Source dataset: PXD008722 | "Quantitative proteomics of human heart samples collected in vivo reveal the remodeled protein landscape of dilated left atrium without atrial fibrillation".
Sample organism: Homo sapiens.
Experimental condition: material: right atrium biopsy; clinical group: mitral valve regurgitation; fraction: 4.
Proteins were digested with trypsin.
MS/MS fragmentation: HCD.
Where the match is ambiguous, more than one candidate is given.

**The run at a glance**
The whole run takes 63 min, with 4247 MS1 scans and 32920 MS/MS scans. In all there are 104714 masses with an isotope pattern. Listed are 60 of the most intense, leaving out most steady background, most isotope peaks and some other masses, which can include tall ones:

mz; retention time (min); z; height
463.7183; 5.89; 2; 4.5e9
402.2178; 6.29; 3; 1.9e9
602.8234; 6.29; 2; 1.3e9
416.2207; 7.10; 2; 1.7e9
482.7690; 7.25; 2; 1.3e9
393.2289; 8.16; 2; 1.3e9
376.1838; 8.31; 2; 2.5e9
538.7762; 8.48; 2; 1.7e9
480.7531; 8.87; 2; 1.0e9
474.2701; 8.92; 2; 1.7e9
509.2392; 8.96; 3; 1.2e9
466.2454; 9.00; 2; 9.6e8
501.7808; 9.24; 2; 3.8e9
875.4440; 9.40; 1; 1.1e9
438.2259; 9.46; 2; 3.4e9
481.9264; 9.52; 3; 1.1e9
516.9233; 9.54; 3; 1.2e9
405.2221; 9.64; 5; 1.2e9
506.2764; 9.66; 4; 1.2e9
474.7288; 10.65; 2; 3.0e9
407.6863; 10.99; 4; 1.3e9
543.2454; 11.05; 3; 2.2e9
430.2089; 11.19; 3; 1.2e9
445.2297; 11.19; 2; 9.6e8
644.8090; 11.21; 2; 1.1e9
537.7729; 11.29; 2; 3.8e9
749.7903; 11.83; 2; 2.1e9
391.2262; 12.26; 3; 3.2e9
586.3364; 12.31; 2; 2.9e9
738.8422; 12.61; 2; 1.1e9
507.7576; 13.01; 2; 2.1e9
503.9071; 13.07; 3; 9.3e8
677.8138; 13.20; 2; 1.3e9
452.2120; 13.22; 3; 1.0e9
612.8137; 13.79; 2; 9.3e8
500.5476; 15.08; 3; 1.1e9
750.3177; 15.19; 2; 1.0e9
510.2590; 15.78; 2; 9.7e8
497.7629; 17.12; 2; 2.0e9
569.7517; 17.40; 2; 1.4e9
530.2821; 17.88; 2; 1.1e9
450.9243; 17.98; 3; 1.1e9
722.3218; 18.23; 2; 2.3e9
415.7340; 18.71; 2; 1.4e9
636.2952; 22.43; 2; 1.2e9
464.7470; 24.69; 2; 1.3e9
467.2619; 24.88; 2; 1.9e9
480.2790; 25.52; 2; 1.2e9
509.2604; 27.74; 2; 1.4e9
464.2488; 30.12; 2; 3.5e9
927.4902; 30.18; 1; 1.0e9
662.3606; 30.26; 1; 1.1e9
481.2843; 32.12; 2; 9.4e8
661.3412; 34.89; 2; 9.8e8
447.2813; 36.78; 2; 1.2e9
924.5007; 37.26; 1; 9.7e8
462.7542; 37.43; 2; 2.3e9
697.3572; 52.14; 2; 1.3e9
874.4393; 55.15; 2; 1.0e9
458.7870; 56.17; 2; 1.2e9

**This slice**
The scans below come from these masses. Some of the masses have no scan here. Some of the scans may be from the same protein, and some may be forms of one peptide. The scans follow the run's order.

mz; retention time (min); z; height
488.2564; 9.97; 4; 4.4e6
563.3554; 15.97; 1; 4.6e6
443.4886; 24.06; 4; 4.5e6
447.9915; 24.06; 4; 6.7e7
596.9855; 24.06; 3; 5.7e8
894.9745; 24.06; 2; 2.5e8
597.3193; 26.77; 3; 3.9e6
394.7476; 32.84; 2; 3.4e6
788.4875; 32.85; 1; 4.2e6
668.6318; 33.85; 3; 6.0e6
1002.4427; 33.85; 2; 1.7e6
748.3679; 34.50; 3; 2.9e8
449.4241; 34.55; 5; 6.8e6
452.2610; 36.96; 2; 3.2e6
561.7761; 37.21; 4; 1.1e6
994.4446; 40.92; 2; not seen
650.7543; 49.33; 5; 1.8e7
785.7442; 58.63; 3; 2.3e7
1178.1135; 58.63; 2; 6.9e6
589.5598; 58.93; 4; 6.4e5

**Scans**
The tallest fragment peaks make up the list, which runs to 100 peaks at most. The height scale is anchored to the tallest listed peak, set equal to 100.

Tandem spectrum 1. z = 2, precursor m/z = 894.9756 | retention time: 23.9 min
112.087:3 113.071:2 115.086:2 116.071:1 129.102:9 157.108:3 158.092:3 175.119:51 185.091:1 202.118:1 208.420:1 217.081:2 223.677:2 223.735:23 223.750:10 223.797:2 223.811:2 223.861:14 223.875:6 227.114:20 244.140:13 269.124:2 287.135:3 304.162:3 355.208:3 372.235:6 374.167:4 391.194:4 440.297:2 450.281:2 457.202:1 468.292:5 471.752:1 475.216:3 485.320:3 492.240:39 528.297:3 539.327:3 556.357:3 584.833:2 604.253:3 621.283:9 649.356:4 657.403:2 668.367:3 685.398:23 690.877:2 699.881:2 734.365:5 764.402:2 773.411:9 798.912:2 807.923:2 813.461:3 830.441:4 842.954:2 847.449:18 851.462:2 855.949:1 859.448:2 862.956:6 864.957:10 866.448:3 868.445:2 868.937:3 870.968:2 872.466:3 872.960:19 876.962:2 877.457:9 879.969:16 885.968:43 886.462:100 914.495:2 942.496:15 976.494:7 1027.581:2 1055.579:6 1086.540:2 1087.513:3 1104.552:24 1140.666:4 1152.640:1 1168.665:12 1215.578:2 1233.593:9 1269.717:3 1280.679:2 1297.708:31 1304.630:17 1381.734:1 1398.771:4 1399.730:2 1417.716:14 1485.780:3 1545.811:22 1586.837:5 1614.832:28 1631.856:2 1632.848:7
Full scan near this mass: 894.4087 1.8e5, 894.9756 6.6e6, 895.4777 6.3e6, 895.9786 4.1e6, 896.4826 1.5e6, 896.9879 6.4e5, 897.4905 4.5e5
Call: SRKLAEQELIETSER
ID confidence: confident, 99%
Protein: Myosin-6 (MYH6, P13533) (or a close relative)
Peak annotations: 112.087 (imm(R-NH3)), 157.108 (y1-H2O), 158.092 (y1-NH3), 175.119 (y1), 217.081 (int(SE)), 227.114 (b2-NH3), 244.140 (b2), 287.135 (y2-NH3), 304.162 (y2), 355.208 (b3-NH3), 372.235 (b3), 374.167 (y3-NH3), 391.194 (y3), 468.292 (b4-NH3), 471.752 (b8^2), 475.216 (y4-NH3), 485.320 (b4), 492.240 (y4), 528.297 (b9^2), 539.327 (b5-NH3), 556.357 (b5), 584.833 (b10^2), 604.253 (y5-NH3), 621.283 (y5), 649.356 (b11^2), 657.403 (a6), 668.367 (b6-NH3), 685.398 (b6), 690.877 (b12-H2O^2), 699.881 (b12^2), 734.365 (y6), 764.402 (y13-H2O^2), 773.411 (y13^2), 798.912 (b14-H2O^2), 807.923 (b14^2), 813.461 (b7), 842.954 (y14-NH3^2), 847.449 (y7), 851.462 (y14^2), 885.968 (precursor-H2O^2), 886.462 (precursor-NH3^2), 942.496 (b8), 976.494 (y8), 1055.579 (b9), 1086.540 (y9-H2O), 1087.513 (y9-NH3), 1104.552 (y9), 1140.666 (a10), 1168.665 (b10), 1215.578 (y10-H2O), 1233.593 (y10), 1269.717 (a11), 1280.679 (b11-NH3), 1297.708 (b11), 1304.630 (y11), 1381.734 (b12-NH3), 1398.771 (b12), 1417.716 (y12), 1485.780 (b13), 1545.811 (y13), 1586.837 (a14), 1614.832 (b14)

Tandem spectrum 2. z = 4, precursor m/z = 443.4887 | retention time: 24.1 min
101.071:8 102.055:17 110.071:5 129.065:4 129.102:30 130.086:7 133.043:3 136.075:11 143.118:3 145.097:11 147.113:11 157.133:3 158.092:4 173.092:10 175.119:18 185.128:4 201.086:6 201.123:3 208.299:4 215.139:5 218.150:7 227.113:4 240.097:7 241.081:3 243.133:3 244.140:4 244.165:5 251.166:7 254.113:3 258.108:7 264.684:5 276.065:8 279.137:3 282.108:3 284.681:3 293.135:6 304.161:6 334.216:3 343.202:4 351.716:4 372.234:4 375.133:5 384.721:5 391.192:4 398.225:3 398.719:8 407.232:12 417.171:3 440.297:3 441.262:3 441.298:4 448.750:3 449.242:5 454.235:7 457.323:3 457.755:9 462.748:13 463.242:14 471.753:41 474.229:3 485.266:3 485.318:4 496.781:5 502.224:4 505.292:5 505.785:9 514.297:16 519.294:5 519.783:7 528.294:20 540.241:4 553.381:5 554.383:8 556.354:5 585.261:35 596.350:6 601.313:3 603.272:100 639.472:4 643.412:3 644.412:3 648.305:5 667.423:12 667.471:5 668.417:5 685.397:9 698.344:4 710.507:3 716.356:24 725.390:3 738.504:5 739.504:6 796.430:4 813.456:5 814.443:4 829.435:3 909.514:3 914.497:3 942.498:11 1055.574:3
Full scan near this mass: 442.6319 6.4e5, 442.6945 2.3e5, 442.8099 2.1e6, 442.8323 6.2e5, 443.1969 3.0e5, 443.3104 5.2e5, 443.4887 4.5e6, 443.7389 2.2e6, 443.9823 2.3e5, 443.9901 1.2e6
Relative to scan 1, this peptide measures about 18.01 Da lighter. The peaks in common include scan 1's b7, b8, b8^2, b9, b9^2, y1, y2 and y3. Shifted by that mass: that scan's y4 to 474.229, y5 to 603.272, y6 to 716.356, y7 to 829.435.
Call: SRKLAEQELIET(-h2o)SER
ID confidence: likely, 75%
Runners-up: SRKLAEQELIE(-h2o)TSER (unlikely, 10%); something else (unlikely, 15%)
The site of the modification is ambiguous.
Protein: Myosin-6 (MYH6, P13533) (or a close relative)
Peak annotations (best match): 101.071 (imm(Q)), 102.055 (imm(E)), 157.133 (int(LA-CO)), 158.092 (y1-NH3), 173.092 (int(AE-CO)), 175.119 (y1), 185.128 (int(LA)), 201.086 (int(AE)), 215.139 (int(EL-CO)), 227.113 (b2-NH3), 240.097 (int(EQ-H2O)), 243.133 (int(EL)), 244.140 (b2), 258.108 (int(EQ)), 293.135 (y5-H2O^2), 304.161 (y2), 343.202 (b6^2), 372.234 (b3), 391.192 (y3), 398.225 (b7-H2O^2), 398.719 (b7-NH3^2), 407.232 (b7^2), 457.323 (a4), 462.748 (b8-H2O^2), 463.242 (b8-NH3^2), 471.753 (b8^2), 474.229 (y4), 485.318 (b4), 519.294 (b9-H2O^2), 519.783 (b9-NH3^2), 528.294 (b9^2), 556.354 (b5), 585.261 (y5-H2O), 603.272 (y5), 685.397 (b6), 698.344 (y6-H2O), 716.356 (y6), 725.390 (b13-H2O^2), 796.430 (b7-NH3), 813.456 (b7), 829.435 (y7), 914.497 (a8), 942.498 (b8), 1055.574 (b9)

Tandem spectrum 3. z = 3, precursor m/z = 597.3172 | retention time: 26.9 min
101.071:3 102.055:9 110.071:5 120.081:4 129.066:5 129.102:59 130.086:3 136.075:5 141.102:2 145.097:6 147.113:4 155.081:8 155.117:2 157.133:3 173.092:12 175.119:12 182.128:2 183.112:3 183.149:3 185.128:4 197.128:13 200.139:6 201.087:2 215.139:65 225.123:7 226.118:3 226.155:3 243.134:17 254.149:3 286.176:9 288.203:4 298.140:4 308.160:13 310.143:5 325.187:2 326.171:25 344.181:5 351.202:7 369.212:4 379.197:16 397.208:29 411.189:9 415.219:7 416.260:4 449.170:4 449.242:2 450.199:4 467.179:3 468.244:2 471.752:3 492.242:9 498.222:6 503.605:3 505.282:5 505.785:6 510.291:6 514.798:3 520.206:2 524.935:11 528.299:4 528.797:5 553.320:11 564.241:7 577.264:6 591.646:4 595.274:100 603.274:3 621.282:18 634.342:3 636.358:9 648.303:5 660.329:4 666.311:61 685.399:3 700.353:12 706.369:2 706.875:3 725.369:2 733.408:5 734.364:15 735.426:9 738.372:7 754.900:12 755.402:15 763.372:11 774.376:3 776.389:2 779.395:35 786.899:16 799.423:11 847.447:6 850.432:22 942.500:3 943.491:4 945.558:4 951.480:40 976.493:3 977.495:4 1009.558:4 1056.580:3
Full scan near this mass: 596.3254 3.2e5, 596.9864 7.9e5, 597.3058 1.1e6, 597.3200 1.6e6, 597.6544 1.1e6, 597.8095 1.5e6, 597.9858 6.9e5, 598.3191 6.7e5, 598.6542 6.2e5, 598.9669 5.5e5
Call: SRKLAEQELIETSER via the M+1 peak
ID confidence: likely, 65%
Runners-up: something else (unlikely, 35%)
Protein: Myosin-6 (MYH6, P13533) (or a close relative), if the peptide is right
Peak annotations: 101.071 (imm(Q)), 102.055 (imm(E)), 175.119 (y1), 415.219 (y7-H2O^2), 471.752 (b8^2), 492.242 (y4), 528.299 (b9^2), 528.797 (b9^2 isotope), 603.274 (y5-H2O), 621.282 (y5), 685.399 (b6), 700.353 (y12-H2O^2), 734.364 (y6), 847.447 (y7), 942.500 (b8), 976.493 (y8), 977.495 (y8 isotope)

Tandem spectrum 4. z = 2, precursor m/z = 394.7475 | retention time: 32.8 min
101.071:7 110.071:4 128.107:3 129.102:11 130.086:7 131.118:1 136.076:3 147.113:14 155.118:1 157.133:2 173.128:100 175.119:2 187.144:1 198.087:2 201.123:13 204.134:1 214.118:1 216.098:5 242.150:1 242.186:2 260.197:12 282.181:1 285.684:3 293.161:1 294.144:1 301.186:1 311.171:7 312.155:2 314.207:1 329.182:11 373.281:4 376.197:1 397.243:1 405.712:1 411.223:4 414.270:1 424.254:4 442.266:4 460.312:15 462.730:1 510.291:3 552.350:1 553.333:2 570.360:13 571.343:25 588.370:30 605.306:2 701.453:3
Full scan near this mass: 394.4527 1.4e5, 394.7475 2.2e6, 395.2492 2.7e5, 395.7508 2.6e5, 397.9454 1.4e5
Call: SLQSLLK
ID confidence: confident, 98%
Protein: Myosin-6 (MYH6, P13533) (or a close relative)
Peak annotations: 101.071 (imm(Q)), 129.102 (y1-H2O), 130.086 (y1-NH3), 147.113 (y1), 173.128 (a2), 198.087 (int(QS-H2O)), 201.123 (b2), 216.098 (int(QS)), 242.150 (int(LQ)), 242.186 (y2-H2O), 260.197 (y2), 285.684 (y5-H2O^2), 301.186 (a3), 311.171 (b3-H2O), 312.155 (b3-NH3), 314.207 (int(SLL)), 329.182 (b3), 373.281 (y3), 442.266 (int(LQSL)), 460.312 (y4), 570.360 (y5-H2O), 571.343 (y5-NH3), 588.370 (y5), 701.453 (y6)

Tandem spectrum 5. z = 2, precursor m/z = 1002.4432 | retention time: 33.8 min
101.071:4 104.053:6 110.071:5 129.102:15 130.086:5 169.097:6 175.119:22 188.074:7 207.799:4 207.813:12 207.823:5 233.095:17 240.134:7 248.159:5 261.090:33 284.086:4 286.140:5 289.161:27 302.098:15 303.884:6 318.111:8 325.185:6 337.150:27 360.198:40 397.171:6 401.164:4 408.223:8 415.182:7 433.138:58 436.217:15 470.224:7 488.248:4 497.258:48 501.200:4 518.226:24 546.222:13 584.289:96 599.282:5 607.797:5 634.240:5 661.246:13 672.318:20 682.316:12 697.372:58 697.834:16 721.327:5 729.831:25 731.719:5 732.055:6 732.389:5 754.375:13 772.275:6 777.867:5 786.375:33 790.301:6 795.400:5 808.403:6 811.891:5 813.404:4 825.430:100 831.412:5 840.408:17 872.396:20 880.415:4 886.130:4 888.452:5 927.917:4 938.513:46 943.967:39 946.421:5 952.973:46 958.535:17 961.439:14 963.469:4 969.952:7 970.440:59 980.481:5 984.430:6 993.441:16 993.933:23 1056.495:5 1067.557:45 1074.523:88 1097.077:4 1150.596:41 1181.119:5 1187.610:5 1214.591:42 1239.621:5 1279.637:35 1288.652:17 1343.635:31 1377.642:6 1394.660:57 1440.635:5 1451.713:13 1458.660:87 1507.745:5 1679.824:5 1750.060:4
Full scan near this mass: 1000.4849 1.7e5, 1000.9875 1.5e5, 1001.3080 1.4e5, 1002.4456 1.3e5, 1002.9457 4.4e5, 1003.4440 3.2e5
Call: MEGDLN(deam)EM(ox)EIQLSHANR
ID confidence: confident, 99%
Protein: Myosin-6 (MYH6, P13533) (or a close relative)
Peak annotations: 101.071 (imm(Q)), 104.053 (imm(M)), 110.071 (imm(H)), 175.119 (y1), 233.095 (a2), 261.090 (b2), 284.086 (int(EGD-H2O)), 286.140 (int(GDL)), 289.161 (y2), 302.098 (int(EGD)), 318.111 (b3), 360.198 (y3), 401.164 (int(GDLN(deam))), 415.182 (int(EGDL)), 433.138 (b4), 497.258 (y4), 518.226 (a5), 546.222 (b5), 584.289 (y5), 599.282 (y10-NH3^2), 607.797 (y10^2), 661.246 (b6), 672.318 (y11^2), 697.372 (y6), 697.834 (y12-CH4SO^2), 721.327 (y12-NH3^2), 729.831 (y12^2), 754.375 (y13-CH4SO^2), 772.275 (b7-H2O), 777.867 (y13-NH3^2), 786.375 (y13^2), 808.403 (y7-NH3), 825.430 (y7), 872.396 (y15^2), 927.917 (y16-H2O^2), 938.513 (y8), 970.440 (precursor-CH4SO^2), 993.441 (precursor-H2O^2), 993.933 (precursor-NH3^2), 1067.557 (y9), 1150.596 (y10-CH4SO), 1214.591 (y10), 1279.637 (y11-CH4SO), 1343.635 (y11), 1394.660 (y12-CH4SO), 1458.660 (y12), 1507.745 (y13-CH4SO)

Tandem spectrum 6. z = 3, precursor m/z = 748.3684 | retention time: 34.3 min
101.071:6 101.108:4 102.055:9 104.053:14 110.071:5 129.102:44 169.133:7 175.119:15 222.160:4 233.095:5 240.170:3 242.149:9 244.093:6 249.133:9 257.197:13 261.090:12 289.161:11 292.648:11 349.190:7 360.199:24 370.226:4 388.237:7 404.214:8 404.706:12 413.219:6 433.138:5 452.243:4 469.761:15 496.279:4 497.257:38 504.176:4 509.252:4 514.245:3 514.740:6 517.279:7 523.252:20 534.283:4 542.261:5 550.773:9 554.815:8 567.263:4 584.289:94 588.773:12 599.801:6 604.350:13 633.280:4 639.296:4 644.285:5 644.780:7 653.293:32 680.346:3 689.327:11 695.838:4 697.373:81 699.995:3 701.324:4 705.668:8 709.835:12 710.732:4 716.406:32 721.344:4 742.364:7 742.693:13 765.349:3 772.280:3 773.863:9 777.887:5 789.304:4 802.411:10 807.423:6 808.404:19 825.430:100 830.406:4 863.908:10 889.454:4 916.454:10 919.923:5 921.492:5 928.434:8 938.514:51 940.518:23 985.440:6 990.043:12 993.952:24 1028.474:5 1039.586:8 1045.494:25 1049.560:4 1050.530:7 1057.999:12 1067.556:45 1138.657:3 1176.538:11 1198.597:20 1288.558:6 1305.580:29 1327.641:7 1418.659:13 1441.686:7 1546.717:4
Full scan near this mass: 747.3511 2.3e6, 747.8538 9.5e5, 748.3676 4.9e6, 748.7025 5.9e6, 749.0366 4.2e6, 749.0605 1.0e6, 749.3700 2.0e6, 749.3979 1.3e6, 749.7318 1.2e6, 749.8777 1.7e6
Compared with scan 5, the neutral mass is about 239.21 Da heavier. The peaks in common include that scan's y2, y3, y4, y5, y6, y7, y8 and y9.
Call: KKMEGDLNEMEIQLSHANR
ID confidence: confident, 99%
Protein: Myosin-6 (MYH6, P13533) (or a close relative)
Peak annotations: 101.071 (imm(Q)), 101.108 (a1), 102.055 (imm(E)), 104.053 (imm(M)), 110.071 (imm(H)), 129.102 (b2^2), 175.119 (y1), 233.095 (int(ME-CO)), 240.170 (b2-NH3), 242.149 (int(IQ)), 244.093 (int(NE)), 249.133 (y4^2), 257.197 (b2), 261.090 (int(ME)), 289.161 (y2), 292.648 (y5^2), 349.190 (y6^2), 360.199 (y3), 370.226 (b3-H2O), 388.237 (b3), 404.214 (y7-H2O^2), 404.706 (y7-NH3^2), 413.219 (y7^2), 433.138 (int(MEGD)), 469.761 (y8^2), 497.257 (y4), 504.176 (int(NEME)), 514.245 (b9-H2O^2), 514.740 (b9-NH3^2), 517.279 (b4), 523.252 (b9^2), 534.283 (y9^2), 567.263 (y5-NH3), 584.289 (y5), 588.773 (b10^2), 599.801 (y10^2), 644.285 (b11-H2O^2), 644.780 (b11-NH3^2), 653.293 (b11^2), 680.346 (y6-NH3), 689.327 (b6), 697.373 (y6), 701.324 (b12-NH3^2), 705.668 (y18^3), 709.835 (b12^2), 721.344 (y12^2), 742.364 (precursor-H2O^3), 742.693 (precursor-NH3^3), 765.349 (b13-NH3^2), 773.863 (b13^2), 777.887 (y13^2), 802.411 (b7), 807.423 (y7-H2O), 808.404 (y7-NH3), 825.430 (y7), 830.406 (b14^2), 863.908 (y15^2), 916.454 (b8), 919.923 (y16-NH3^2), 921.492 (y8-NH3), 928.434 (y16^2), 938.514 (y8), 985.440 (y17-NH3^2), 993.952 (y17^2), 1028.474 (b9-NH3), 1045.494 (b9), 1050.530 (y9-NH3), 1057.999 (y18^2), 1067.556 (y9), 1176.538 (b10), 1198.597 (y10), 1288.558 (b11-NH3), 1305.580 (b11), 1327.641 (y11), 1418.659 (b12), 1441.686 (y12), 1546.717 (b13)

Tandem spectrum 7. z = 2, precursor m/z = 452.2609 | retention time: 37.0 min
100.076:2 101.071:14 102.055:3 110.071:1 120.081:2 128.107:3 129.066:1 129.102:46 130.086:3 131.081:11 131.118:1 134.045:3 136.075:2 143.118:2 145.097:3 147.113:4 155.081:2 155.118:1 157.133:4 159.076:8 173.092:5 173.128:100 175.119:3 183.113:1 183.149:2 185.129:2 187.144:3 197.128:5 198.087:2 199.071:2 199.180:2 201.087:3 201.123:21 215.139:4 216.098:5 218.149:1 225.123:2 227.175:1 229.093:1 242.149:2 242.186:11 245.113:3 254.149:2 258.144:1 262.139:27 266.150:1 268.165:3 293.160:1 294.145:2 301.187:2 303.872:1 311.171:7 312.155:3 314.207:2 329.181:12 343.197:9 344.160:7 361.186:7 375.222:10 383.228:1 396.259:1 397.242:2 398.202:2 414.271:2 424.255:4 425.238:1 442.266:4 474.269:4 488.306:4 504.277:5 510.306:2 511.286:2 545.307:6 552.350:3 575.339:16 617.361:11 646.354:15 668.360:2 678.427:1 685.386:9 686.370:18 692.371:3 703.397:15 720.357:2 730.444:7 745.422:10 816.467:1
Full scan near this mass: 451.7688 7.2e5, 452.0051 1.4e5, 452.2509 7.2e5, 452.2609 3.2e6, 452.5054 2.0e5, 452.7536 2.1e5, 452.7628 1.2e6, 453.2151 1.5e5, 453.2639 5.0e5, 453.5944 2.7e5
Compared with scan 4, this peptide measures about 115.03 Da heavier. Recurring here: scan 4's b2 and b3. Shifted by that mass: scan 4's y1 to 262.139 (y2 here), y2 to 375.222 (y3 here), y3 to 488.306 (y4 here), y4 to 575.339 (y5 here), y5 to 703.397 (y6 here).
Call: SLQSLLKD
ID confidence: confident, 99%
Protein: Myosin-6 (MYH6, P13533) (or a close relative)
Peak annotations: 101.071 (imm(Q)), 134.045 (y1), 173.128 (a2), 183.113 (b2-H2O), 198.087 (int(QS-H2O)), 199.180 (int(LL-CO)), 201.123 (b2), 216.098 (int(QS)), 227.175 (int(LL)), 242.149 (int(LQ)), 242.186 (int(LK)), 245.113 (y2-NH3), 262.139 (y2), 301.187 (a3), 311.171 (b3-H2O), 312.155 (b3-NH3), 314.207 (int(SLL)), 329.181 (b3), 343.197 (y6-H2O^2), 375.222 (y3), 398.202 (b4-H2O), 442.266 (int(LQSL)), 488.306 (y4), 511.286 (b5-H2O), 575.339 (y5), 685.386 (y6-H2O), 686.370 (y6-NH3), 703.397 (y6)

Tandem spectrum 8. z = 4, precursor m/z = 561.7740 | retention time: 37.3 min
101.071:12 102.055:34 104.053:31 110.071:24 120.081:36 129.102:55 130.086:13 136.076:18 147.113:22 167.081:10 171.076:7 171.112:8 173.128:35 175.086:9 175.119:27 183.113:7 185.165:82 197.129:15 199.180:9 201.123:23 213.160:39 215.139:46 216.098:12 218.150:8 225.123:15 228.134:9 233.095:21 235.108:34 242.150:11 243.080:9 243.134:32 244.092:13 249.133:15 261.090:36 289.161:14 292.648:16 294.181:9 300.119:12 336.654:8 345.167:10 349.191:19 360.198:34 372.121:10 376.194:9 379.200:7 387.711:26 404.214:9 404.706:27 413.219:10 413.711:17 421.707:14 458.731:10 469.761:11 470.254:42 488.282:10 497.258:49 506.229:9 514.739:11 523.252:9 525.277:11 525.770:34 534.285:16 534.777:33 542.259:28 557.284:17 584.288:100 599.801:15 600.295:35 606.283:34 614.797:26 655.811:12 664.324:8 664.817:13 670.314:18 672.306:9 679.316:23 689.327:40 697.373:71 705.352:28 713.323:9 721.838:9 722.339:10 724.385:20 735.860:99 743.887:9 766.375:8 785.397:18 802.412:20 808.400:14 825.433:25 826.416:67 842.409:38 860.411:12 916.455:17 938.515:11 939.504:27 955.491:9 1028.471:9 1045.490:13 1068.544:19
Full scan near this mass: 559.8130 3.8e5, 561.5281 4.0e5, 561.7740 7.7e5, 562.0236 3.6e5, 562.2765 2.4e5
Compared with scan 6, the neutral mass is about 0.98 Da heavier. Shared peaks include scan 6's y2, y3, y4, y4^2, y5, y5^2, y6 and y6^2. Shifted by that mass, divided by the ion's charge: scan 6's y7 to 826.416, y7^2 to 413.711, y8 to 939.504, y8^2 to 470.254, y9 to 1068.544.
Call: KKMEGDLNEMEIQ(deam)LSHANR
ID confidence: confident, 98%
Protein: Myosin-6 (MYH6, P13533) (or a close relative)
Peak annotations: 102.055 (imm(E)), 104.053 (imm(M)), 110.071 (imm(H)), 129.102 (b2^2), 130.086 (b3^3), 173.128 (int(LS-CO)), 175.119 (y1), 183.113 (int(LS-H2O)), 201.123 (int(LS)), 215.139 (int(EI-CO)), 216.098 (int(NE-CO)), 225.123 (int(EI-H2O)), 228.134 (int(LN)), 233.095 (int(ME-CO)), 243.080 (int(ME-H2O)), 243.134 (int(EI)), 244.092 (int(NE)), 249.133 (y4^2), 261.090 (int(ME)), 289.161 (y2), 292.648 (y5^2), 336.654 (b6-NH3^2), 345.167 (b6^2), 349.191 (y6^2), 360.198 (y3), 404.706 (y7-H2O^2), 413.711 (y7^2), 458.731 (b8^2), 470.254 (y8^2), 497.258 (y4), 514.739 (b9-NH3^2), 523.252 (b9^2), 525.770 (y9-H2O^2), 534.777 (y9^2), 584.288 (y5), 600.295 (y10^2), 655.811 (y11-H2O^2), 664.817 (y11^2), 672.306 (b6-NH3), 689.327 (b6), 697.373 (y6), 713.323 (y12-NH3^2), 721.838 (y12^2), 722.339 (y12^2 isotope), 802.412 (b7), 808.400 (y7-H2O), 826.416 (y7), 916.455 (b8), 939.504 (y8), 1028.471 (b9-NH3), 1045.490 (b9), 1068.544 (y9)

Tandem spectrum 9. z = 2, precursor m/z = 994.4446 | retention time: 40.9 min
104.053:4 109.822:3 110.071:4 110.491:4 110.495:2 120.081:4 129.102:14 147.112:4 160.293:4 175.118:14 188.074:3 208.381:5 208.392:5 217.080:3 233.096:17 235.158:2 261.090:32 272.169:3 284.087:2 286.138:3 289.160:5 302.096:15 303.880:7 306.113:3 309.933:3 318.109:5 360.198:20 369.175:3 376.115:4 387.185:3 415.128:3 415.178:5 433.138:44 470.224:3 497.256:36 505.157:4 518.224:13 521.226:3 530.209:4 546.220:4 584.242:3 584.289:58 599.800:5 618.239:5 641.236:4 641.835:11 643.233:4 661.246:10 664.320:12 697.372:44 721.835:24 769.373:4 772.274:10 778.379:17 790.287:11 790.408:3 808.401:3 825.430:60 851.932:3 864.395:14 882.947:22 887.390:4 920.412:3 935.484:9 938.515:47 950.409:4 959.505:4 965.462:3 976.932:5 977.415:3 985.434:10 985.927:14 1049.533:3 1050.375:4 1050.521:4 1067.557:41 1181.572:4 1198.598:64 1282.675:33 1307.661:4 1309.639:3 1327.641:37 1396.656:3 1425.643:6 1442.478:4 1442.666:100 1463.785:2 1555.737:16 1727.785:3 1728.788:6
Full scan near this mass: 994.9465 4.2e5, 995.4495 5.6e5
Relative to scan 5, the neutral mass is about 16.00 Da lighter. The peaks in common include scan 5's y2, y3, y4, y5, y6, y7, y8 and y9. Shifted by that mass, divided by the ion's charge: that scan's y10 to 1198.598, y10^2 to 599.800, y11 to 1327.641, y11^2 to 664.320, y12 to 1442.666.
Call: MEGDLN(deam)EMEIQLSHANR
ID confidence: confident, 99%
Protein: Myosin-6 (MYH6, P13533) (or a close relative)
Peak annotations: 104.053 (imm(M)), 110.071 (imm(H)), 175.118 (y1), 233.096 (a2), 261.090 (b2), 284.087 (int(EGD-H2O)), 286.138 (int(GDL)), 289.160 (y2), 302.096 (int(EGD)), 318.109 (b3), 360.198 (y3), 376.115 (int(N(deam)EM)), 415.128 (b4-H2O), 415.178 (int(EGDL)), 433.138 (b4), 497.256 (y4), 505.157 (int(N(deam)EME)), 518.224 (a5), 546.220 (b5), 584.289 (y5), 599.800 (y10^2), 643.233 (b6-H2O), 661.246 (b6), 664.320 (y11^2), 697.372 (y6), 721.835 (y12^2), 769.373 (y13-H2O^2), 772.274 (b7-H2O), 778.379 (y13^2), 790.287 (b7), 808.401 (y7-NH3), 825.430 (y7), 864.395 (y15^2), 920.412 (y16-NH3^2), 938.515 (y8), 985.434 (precursor-H2O^2), 985.927 (precursor-NH3^2), 1049.533 (y9-H2O), 1050.375 (b9), 1050.521 (y9-NH3), 1067.557 (y9), 1181.572 (y10-NH3), 1198.598 (y10), 1309.639 (y11-H2O), 1327.641 (y11), 1425.643 (y12-NH3), 1442.666 (y12), 1555.737 (y13), 1727.785 (y15), 1728.788 (y15 isotope)

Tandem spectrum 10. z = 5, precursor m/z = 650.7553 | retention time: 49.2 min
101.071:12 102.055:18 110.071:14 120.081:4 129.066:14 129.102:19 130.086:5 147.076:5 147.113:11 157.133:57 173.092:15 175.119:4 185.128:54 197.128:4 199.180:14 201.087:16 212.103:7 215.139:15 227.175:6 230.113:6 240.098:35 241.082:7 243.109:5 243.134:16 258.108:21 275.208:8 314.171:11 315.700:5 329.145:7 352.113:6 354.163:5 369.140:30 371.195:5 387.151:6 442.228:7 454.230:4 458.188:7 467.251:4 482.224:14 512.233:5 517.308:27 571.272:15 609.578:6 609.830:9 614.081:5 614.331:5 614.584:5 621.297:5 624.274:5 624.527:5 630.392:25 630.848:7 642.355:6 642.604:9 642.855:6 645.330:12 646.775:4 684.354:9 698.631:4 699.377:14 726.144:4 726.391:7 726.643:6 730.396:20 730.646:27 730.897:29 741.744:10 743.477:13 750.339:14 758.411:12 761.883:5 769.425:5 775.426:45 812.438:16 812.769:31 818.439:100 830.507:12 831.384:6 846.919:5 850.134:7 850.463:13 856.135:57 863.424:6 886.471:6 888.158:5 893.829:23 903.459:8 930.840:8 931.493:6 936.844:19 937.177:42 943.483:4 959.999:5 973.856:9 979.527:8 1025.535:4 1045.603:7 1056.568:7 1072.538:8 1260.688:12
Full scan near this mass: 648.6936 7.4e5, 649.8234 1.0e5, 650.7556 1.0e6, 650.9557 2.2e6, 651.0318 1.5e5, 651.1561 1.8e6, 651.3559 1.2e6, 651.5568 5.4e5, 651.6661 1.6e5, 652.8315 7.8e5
Call: LAEQELIETSERVQLLHSQNTSLINQKK
ID confidence: confident, 99%
Protein: Myosin-6 (MYH6, P13533) (or a close relative)
Peak annotations: 101.071 (imm(Q)), 102.055 (imm(E)), 110.071 (imm(H)), 129.102 (y1-H2O), 130.086 (y1-NH3), 147.113 (y1), 157.133 (a2), 173.092 (int(AE-CO)), 185.128 (b2), 199.180 (int(LI-CO)), 201.087 (int(AE)), 215.139 (int(EL-CO)), 227.175 (int(LI)), 230.113 (int(EQ-CO)), 240.098 (int(EQ-H2O)), 243.109 (int(QN)), 243.134 (int(EL)), 258.108 (int(EQ)), 275.208 (y2), 314.171 (b3), 315.700 (y5^2), 329.145 (int(AEQ)), 369.140 (int(EQE-H2O)), 371.195 (int(QEL)), 387.151 (int(EQE)), 442.228 (b4), 458.188 (int(AEQE)), 517.308 (y4), 571.272 (b5), 630.392 (y5), 630.848 (y11^2), 684.354 (b6), 699.377 (y12^2), 741.744 (y19^3), 743.477 (y6), 775.426 (y20^3), 818.439 (y21^3), 830.507 (y7), 856.135 (y22^3), 893.829 (y23^3), 936.844 (y24^3), 937.177 (y24^3 isotope), 979.527 (y25^3), 1045.603 (y9), 1260.688 (y11)

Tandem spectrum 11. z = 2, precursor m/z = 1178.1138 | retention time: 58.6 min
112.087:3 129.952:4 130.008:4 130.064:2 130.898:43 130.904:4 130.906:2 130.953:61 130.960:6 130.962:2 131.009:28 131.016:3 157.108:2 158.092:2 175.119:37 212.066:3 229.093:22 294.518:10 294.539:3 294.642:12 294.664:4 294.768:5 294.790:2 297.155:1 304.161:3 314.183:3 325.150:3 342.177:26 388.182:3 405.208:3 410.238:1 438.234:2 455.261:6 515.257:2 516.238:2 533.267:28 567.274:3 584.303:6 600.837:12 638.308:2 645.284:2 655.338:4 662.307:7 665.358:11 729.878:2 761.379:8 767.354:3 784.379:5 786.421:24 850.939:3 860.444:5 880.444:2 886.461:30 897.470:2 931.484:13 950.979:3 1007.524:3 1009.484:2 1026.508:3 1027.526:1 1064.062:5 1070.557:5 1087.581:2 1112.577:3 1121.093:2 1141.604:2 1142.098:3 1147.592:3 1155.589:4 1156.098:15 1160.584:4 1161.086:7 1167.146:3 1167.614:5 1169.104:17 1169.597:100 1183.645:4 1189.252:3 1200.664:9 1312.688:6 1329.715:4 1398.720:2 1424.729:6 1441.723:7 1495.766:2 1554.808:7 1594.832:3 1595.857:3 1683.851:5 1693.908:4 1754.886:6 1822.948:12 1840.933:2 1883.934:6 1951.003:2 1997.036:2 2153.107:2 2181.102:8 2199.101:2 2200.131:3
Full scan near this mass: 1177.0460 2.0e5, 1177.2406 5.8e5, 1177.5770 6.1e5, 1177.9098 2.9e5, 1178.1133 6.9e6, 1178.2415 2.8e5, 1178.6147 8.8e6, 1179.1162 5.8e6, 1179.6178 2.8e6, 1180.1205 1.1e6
Call: NNLLQ(deam)AELEELRAVVEQTER
ID confidence: confident, 99%
Protein: Myosin-6 (MYH6, P13533) (or a close relative)
Peak annotations: 112.087 (imm(R-NH3)), 157.108 (y1-H2O), 158.092 (y1-NH3), 175.119 (y1), 212.066 (b2-NH3), 229.093 (b2), 304.161 (y2), 314.183 (a3), 325.150 (b3-NH3), 342.177 (b3), 388.182 (y3-NH3), 405.208 (y3), 438.234 (b4-NH3), 455.261 (b4), 515.257 (y4-H2O), 516.238 (y4-NH3), 533.267 (y4), 567.274 (b5-NH3), 584.303 (b5), 600.837 (y10^2), 638.308 (b6-NH3), 645.284 (y5-NH3), 655.338 (b6), 662.307 (y5), 665.358 (y11^2), 729.878 (y12^2), 761.379 (y6), 767.354 (b7-NH3), 784.379 (b7), 786.421 (y13^2), 850.939 (y14^2), 860.444 (y7), 880.444 (b8-NH3), 886.461 (y15^2), 897.470 (b8), 931.484 (y8), 950.979 (y16^2), 1007.524 (y17^2), 1009.484 (b9-NH3), 1026.508 (b9), 1064.062 (y18^2), 1070.557 (y9-NH3), 1087.581 (y9), 1112.577 (y19-NH3^2), 1121.093 (y19^2), 1169.104 (precursor-H2O^2), 1169.597 (precursor-NH3^2), 1183.645 (y10-NH3), 1200.664 (y10), 1312.688 (y11-NH3), 1329.715 (y11), 1424.729 (b12), 1441.723 (y12-NH3), 1495.766 (b13), 1554.808 (y13-NH3), 1594.832 (b14), 1683.851 (y14-NH3), 1693.908 (b15), 1754.886 (y15-NH3), 1822.948 (b16), 1883.934 (y16-NH3), 1951.003 (b17), 2153.107 (a19), 2181.102 (b19)

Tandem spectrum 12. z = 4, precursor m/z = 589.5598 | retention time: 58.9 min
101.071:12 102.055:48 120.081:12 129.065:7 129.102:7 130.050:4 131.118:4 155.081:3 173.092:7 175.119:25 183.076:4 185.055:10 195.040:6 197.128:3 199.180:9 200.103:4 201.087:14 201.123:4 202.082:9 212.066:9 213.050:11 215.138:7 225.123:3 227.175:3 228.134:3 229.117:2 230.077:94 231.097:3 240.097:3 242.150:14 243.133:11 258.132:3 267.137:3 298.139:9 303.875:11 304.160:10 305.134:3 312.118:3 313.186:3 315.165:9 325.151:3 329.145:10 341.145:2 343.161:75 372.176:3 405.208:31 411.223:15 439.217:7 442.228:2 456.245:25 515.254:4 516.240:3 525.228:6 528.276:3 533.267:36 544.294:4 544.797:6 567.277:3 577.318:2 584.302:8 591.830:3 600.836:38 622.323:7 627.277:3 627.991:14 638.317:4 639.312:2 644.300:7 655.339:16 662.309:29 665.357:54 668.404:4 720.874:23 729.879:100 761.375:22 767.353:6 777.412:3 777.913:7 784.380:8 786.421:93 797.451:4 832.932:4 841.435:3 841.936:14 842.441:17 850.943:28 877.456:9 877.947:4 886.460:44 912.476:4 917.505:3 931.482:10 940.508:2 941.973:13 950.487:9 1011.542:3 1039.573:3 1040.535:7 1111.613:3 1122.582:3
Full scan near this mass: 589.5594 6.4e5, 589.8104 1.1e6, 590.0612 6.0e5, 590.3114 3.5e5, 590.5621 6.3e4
Same neutral mass as scan 11, at another charge and at about the same time. A modification may sit on another residue here, which would move the fragments between the two sites. Shared peaks include that scan's y6, y8, y10^2, y11^2, y12^2, y13^2, y14^2 and y15^2.
Call: NN(deam)LLQAELEELRAVVEQTER
ID confidence: possible, 50%
Runners-up: N(deam)NLLQAELEELRAVVEQTER (possible, 45%)
The site of the modification is ambiguous.
Protein: Myosin-6 (MYH6, P13533) (or a close relative)
Peak annotations (best match): 101.071 (imm(Q)), 102.055 (imm(E)), 173.092 (int(AE-CO)), 175.119 (y1), 183.076 (int(AE-H2O)), 199.180 (int(LL-CO)), 200.103 (int(QA)), 201.087 (int(AE)), 201.123 (int(N(deam)L-CO)), 202.082 (a2), 212.066 (b2-H2O), 213.050 (b2-NH3), 215.138 (int(EL-CO)), 225.123 (int(EL-H2O)), 227.175 (int(LL)), 229.117 (int(N(deam)L)), 230.077 (b2), 231.097 (int(TE)), 242.150 (int(LQ)), 243.133 (int(EL)), 258.132 (y4-H2O^2), 267.137 (y4^2), 304.160 (y2), 313.186 (int(LQA)), 315.165 (a3), 325.151 (b3-H2O), 329.145 (int(QAE)), 343.161 (b3), 372.176 (int(ELE)), 405.208 (y3), 439.217 (b4-NH3), 442.228 (int(LQAE)), 456.245 (b4), 515.254 (y4-H2O), 516.240 (y4-NH3), 528.276 (int(EELR)), 533.267 (y4), 544.294 (y9^2), 567.277 (b5-NH3), 584.302 (b5), 591.830 (y10-H2O^2), 600.836 (y10^2), 638.317 (b6-NH3), 644.300 (y5-H2O), 655.339 (b6), 662.309 (y5), 665.357 (y11^2), 720.874 (y12-H2O^2), 729.879 (y12^2), 761.375 (y6), 767.353 (b7-NH3), 777.412 (y13-H2O^2), 777.913 (y13-NH3^2), 784.380 (b7), 786.421 (y13^2), 841.936 (y14-H2O^2), 842.441 (y7-H2O), 850.943 (y14^2), 877.456 (y15-H2O^2), 877.947 (y15-NH3^2), 886.460 (y15^2), 931.482 (y8), 941.973 (y16-NH3^2), 950.487 (y16^2)

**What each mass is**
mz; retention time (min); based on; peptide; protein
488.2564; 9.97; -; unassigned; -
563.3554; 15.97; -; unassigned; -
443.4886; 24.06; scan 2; SRKLAEQELIET(-h2o)SER (site uncertain); MYH6 (or a close relative)
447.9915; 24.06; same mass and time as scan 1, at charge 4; SRKLAEQELIETSER; MYH6 (or a close relative)
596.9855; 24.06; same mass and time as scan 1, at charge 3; SRKLAEQELIETSER; MYH6 (or a close relative)
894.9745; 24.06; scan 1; SRKLAEQELIETSER; MYH6 (or a close relative)
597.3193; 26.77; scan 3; SRKLAEQELIETSER via the M+1 peak (uncertain); MYH6 (or a close relative), if the peptide is right
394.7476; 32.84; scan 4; SLQSLLK; MYH6 (or a close relative)
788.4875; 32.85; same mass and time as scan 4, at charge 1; SLQSLLK; MYH6 (or a close relative)
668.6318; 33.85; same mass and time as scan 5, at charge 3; MEGDLN(deam)EM(ox)EIQLSHANR; MYH6 (or a close relative)
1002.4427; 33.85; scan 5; MEGDLN(deam)EM(ox)EIQLSHANR; MYH6 (or a close relative)
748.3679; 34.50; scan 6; KKMEGDLNEMEIQLSHANR; MYH6 (or a close relative)
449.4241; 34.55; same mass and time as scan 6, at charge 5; KKMEGDLNEMEIQLSHANR; MYH6 (or a close relative)
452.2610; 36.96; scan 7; SLQSLLKD; MYH6 (or a close relative)
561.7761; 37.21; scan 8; KKMEGDLNEMEIQ(deam)LSHANR; MYH6 (or a close relative)
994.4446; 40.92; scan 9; MEGDLN(deam)EMEIQLSHANR; MYH6 (or a close relative)
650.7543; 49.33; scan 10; LAEQELIETSERVQLLHSQNTSLINQKK; MYH6 (or a close relative)
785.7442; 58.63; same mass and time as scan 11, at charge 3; NNLLQ(deam)AELEELRAVVEQTER; MYH6 (or a close relative)
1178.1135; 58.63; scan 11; NNLLQ(deam)AELEELRAVVEQTER; MYH6 (or a close relative)
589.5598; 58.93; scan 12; NN(deam)LLQAELEELRAVVEQTER (site uncertain); MYH6 (or a close relative)

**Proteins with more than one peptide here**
- Scans 1, 2, 4, 5, 6, 7, 8, 9, 10, 11 and 12: 7 peptides of Myosin-6 (MYH6, P13533). These scans cover residues 1618-1636, 1647-1654 and 1680-1730 of its 1939 residues. Each could also come from a close relative. Scan 3 may belong here too.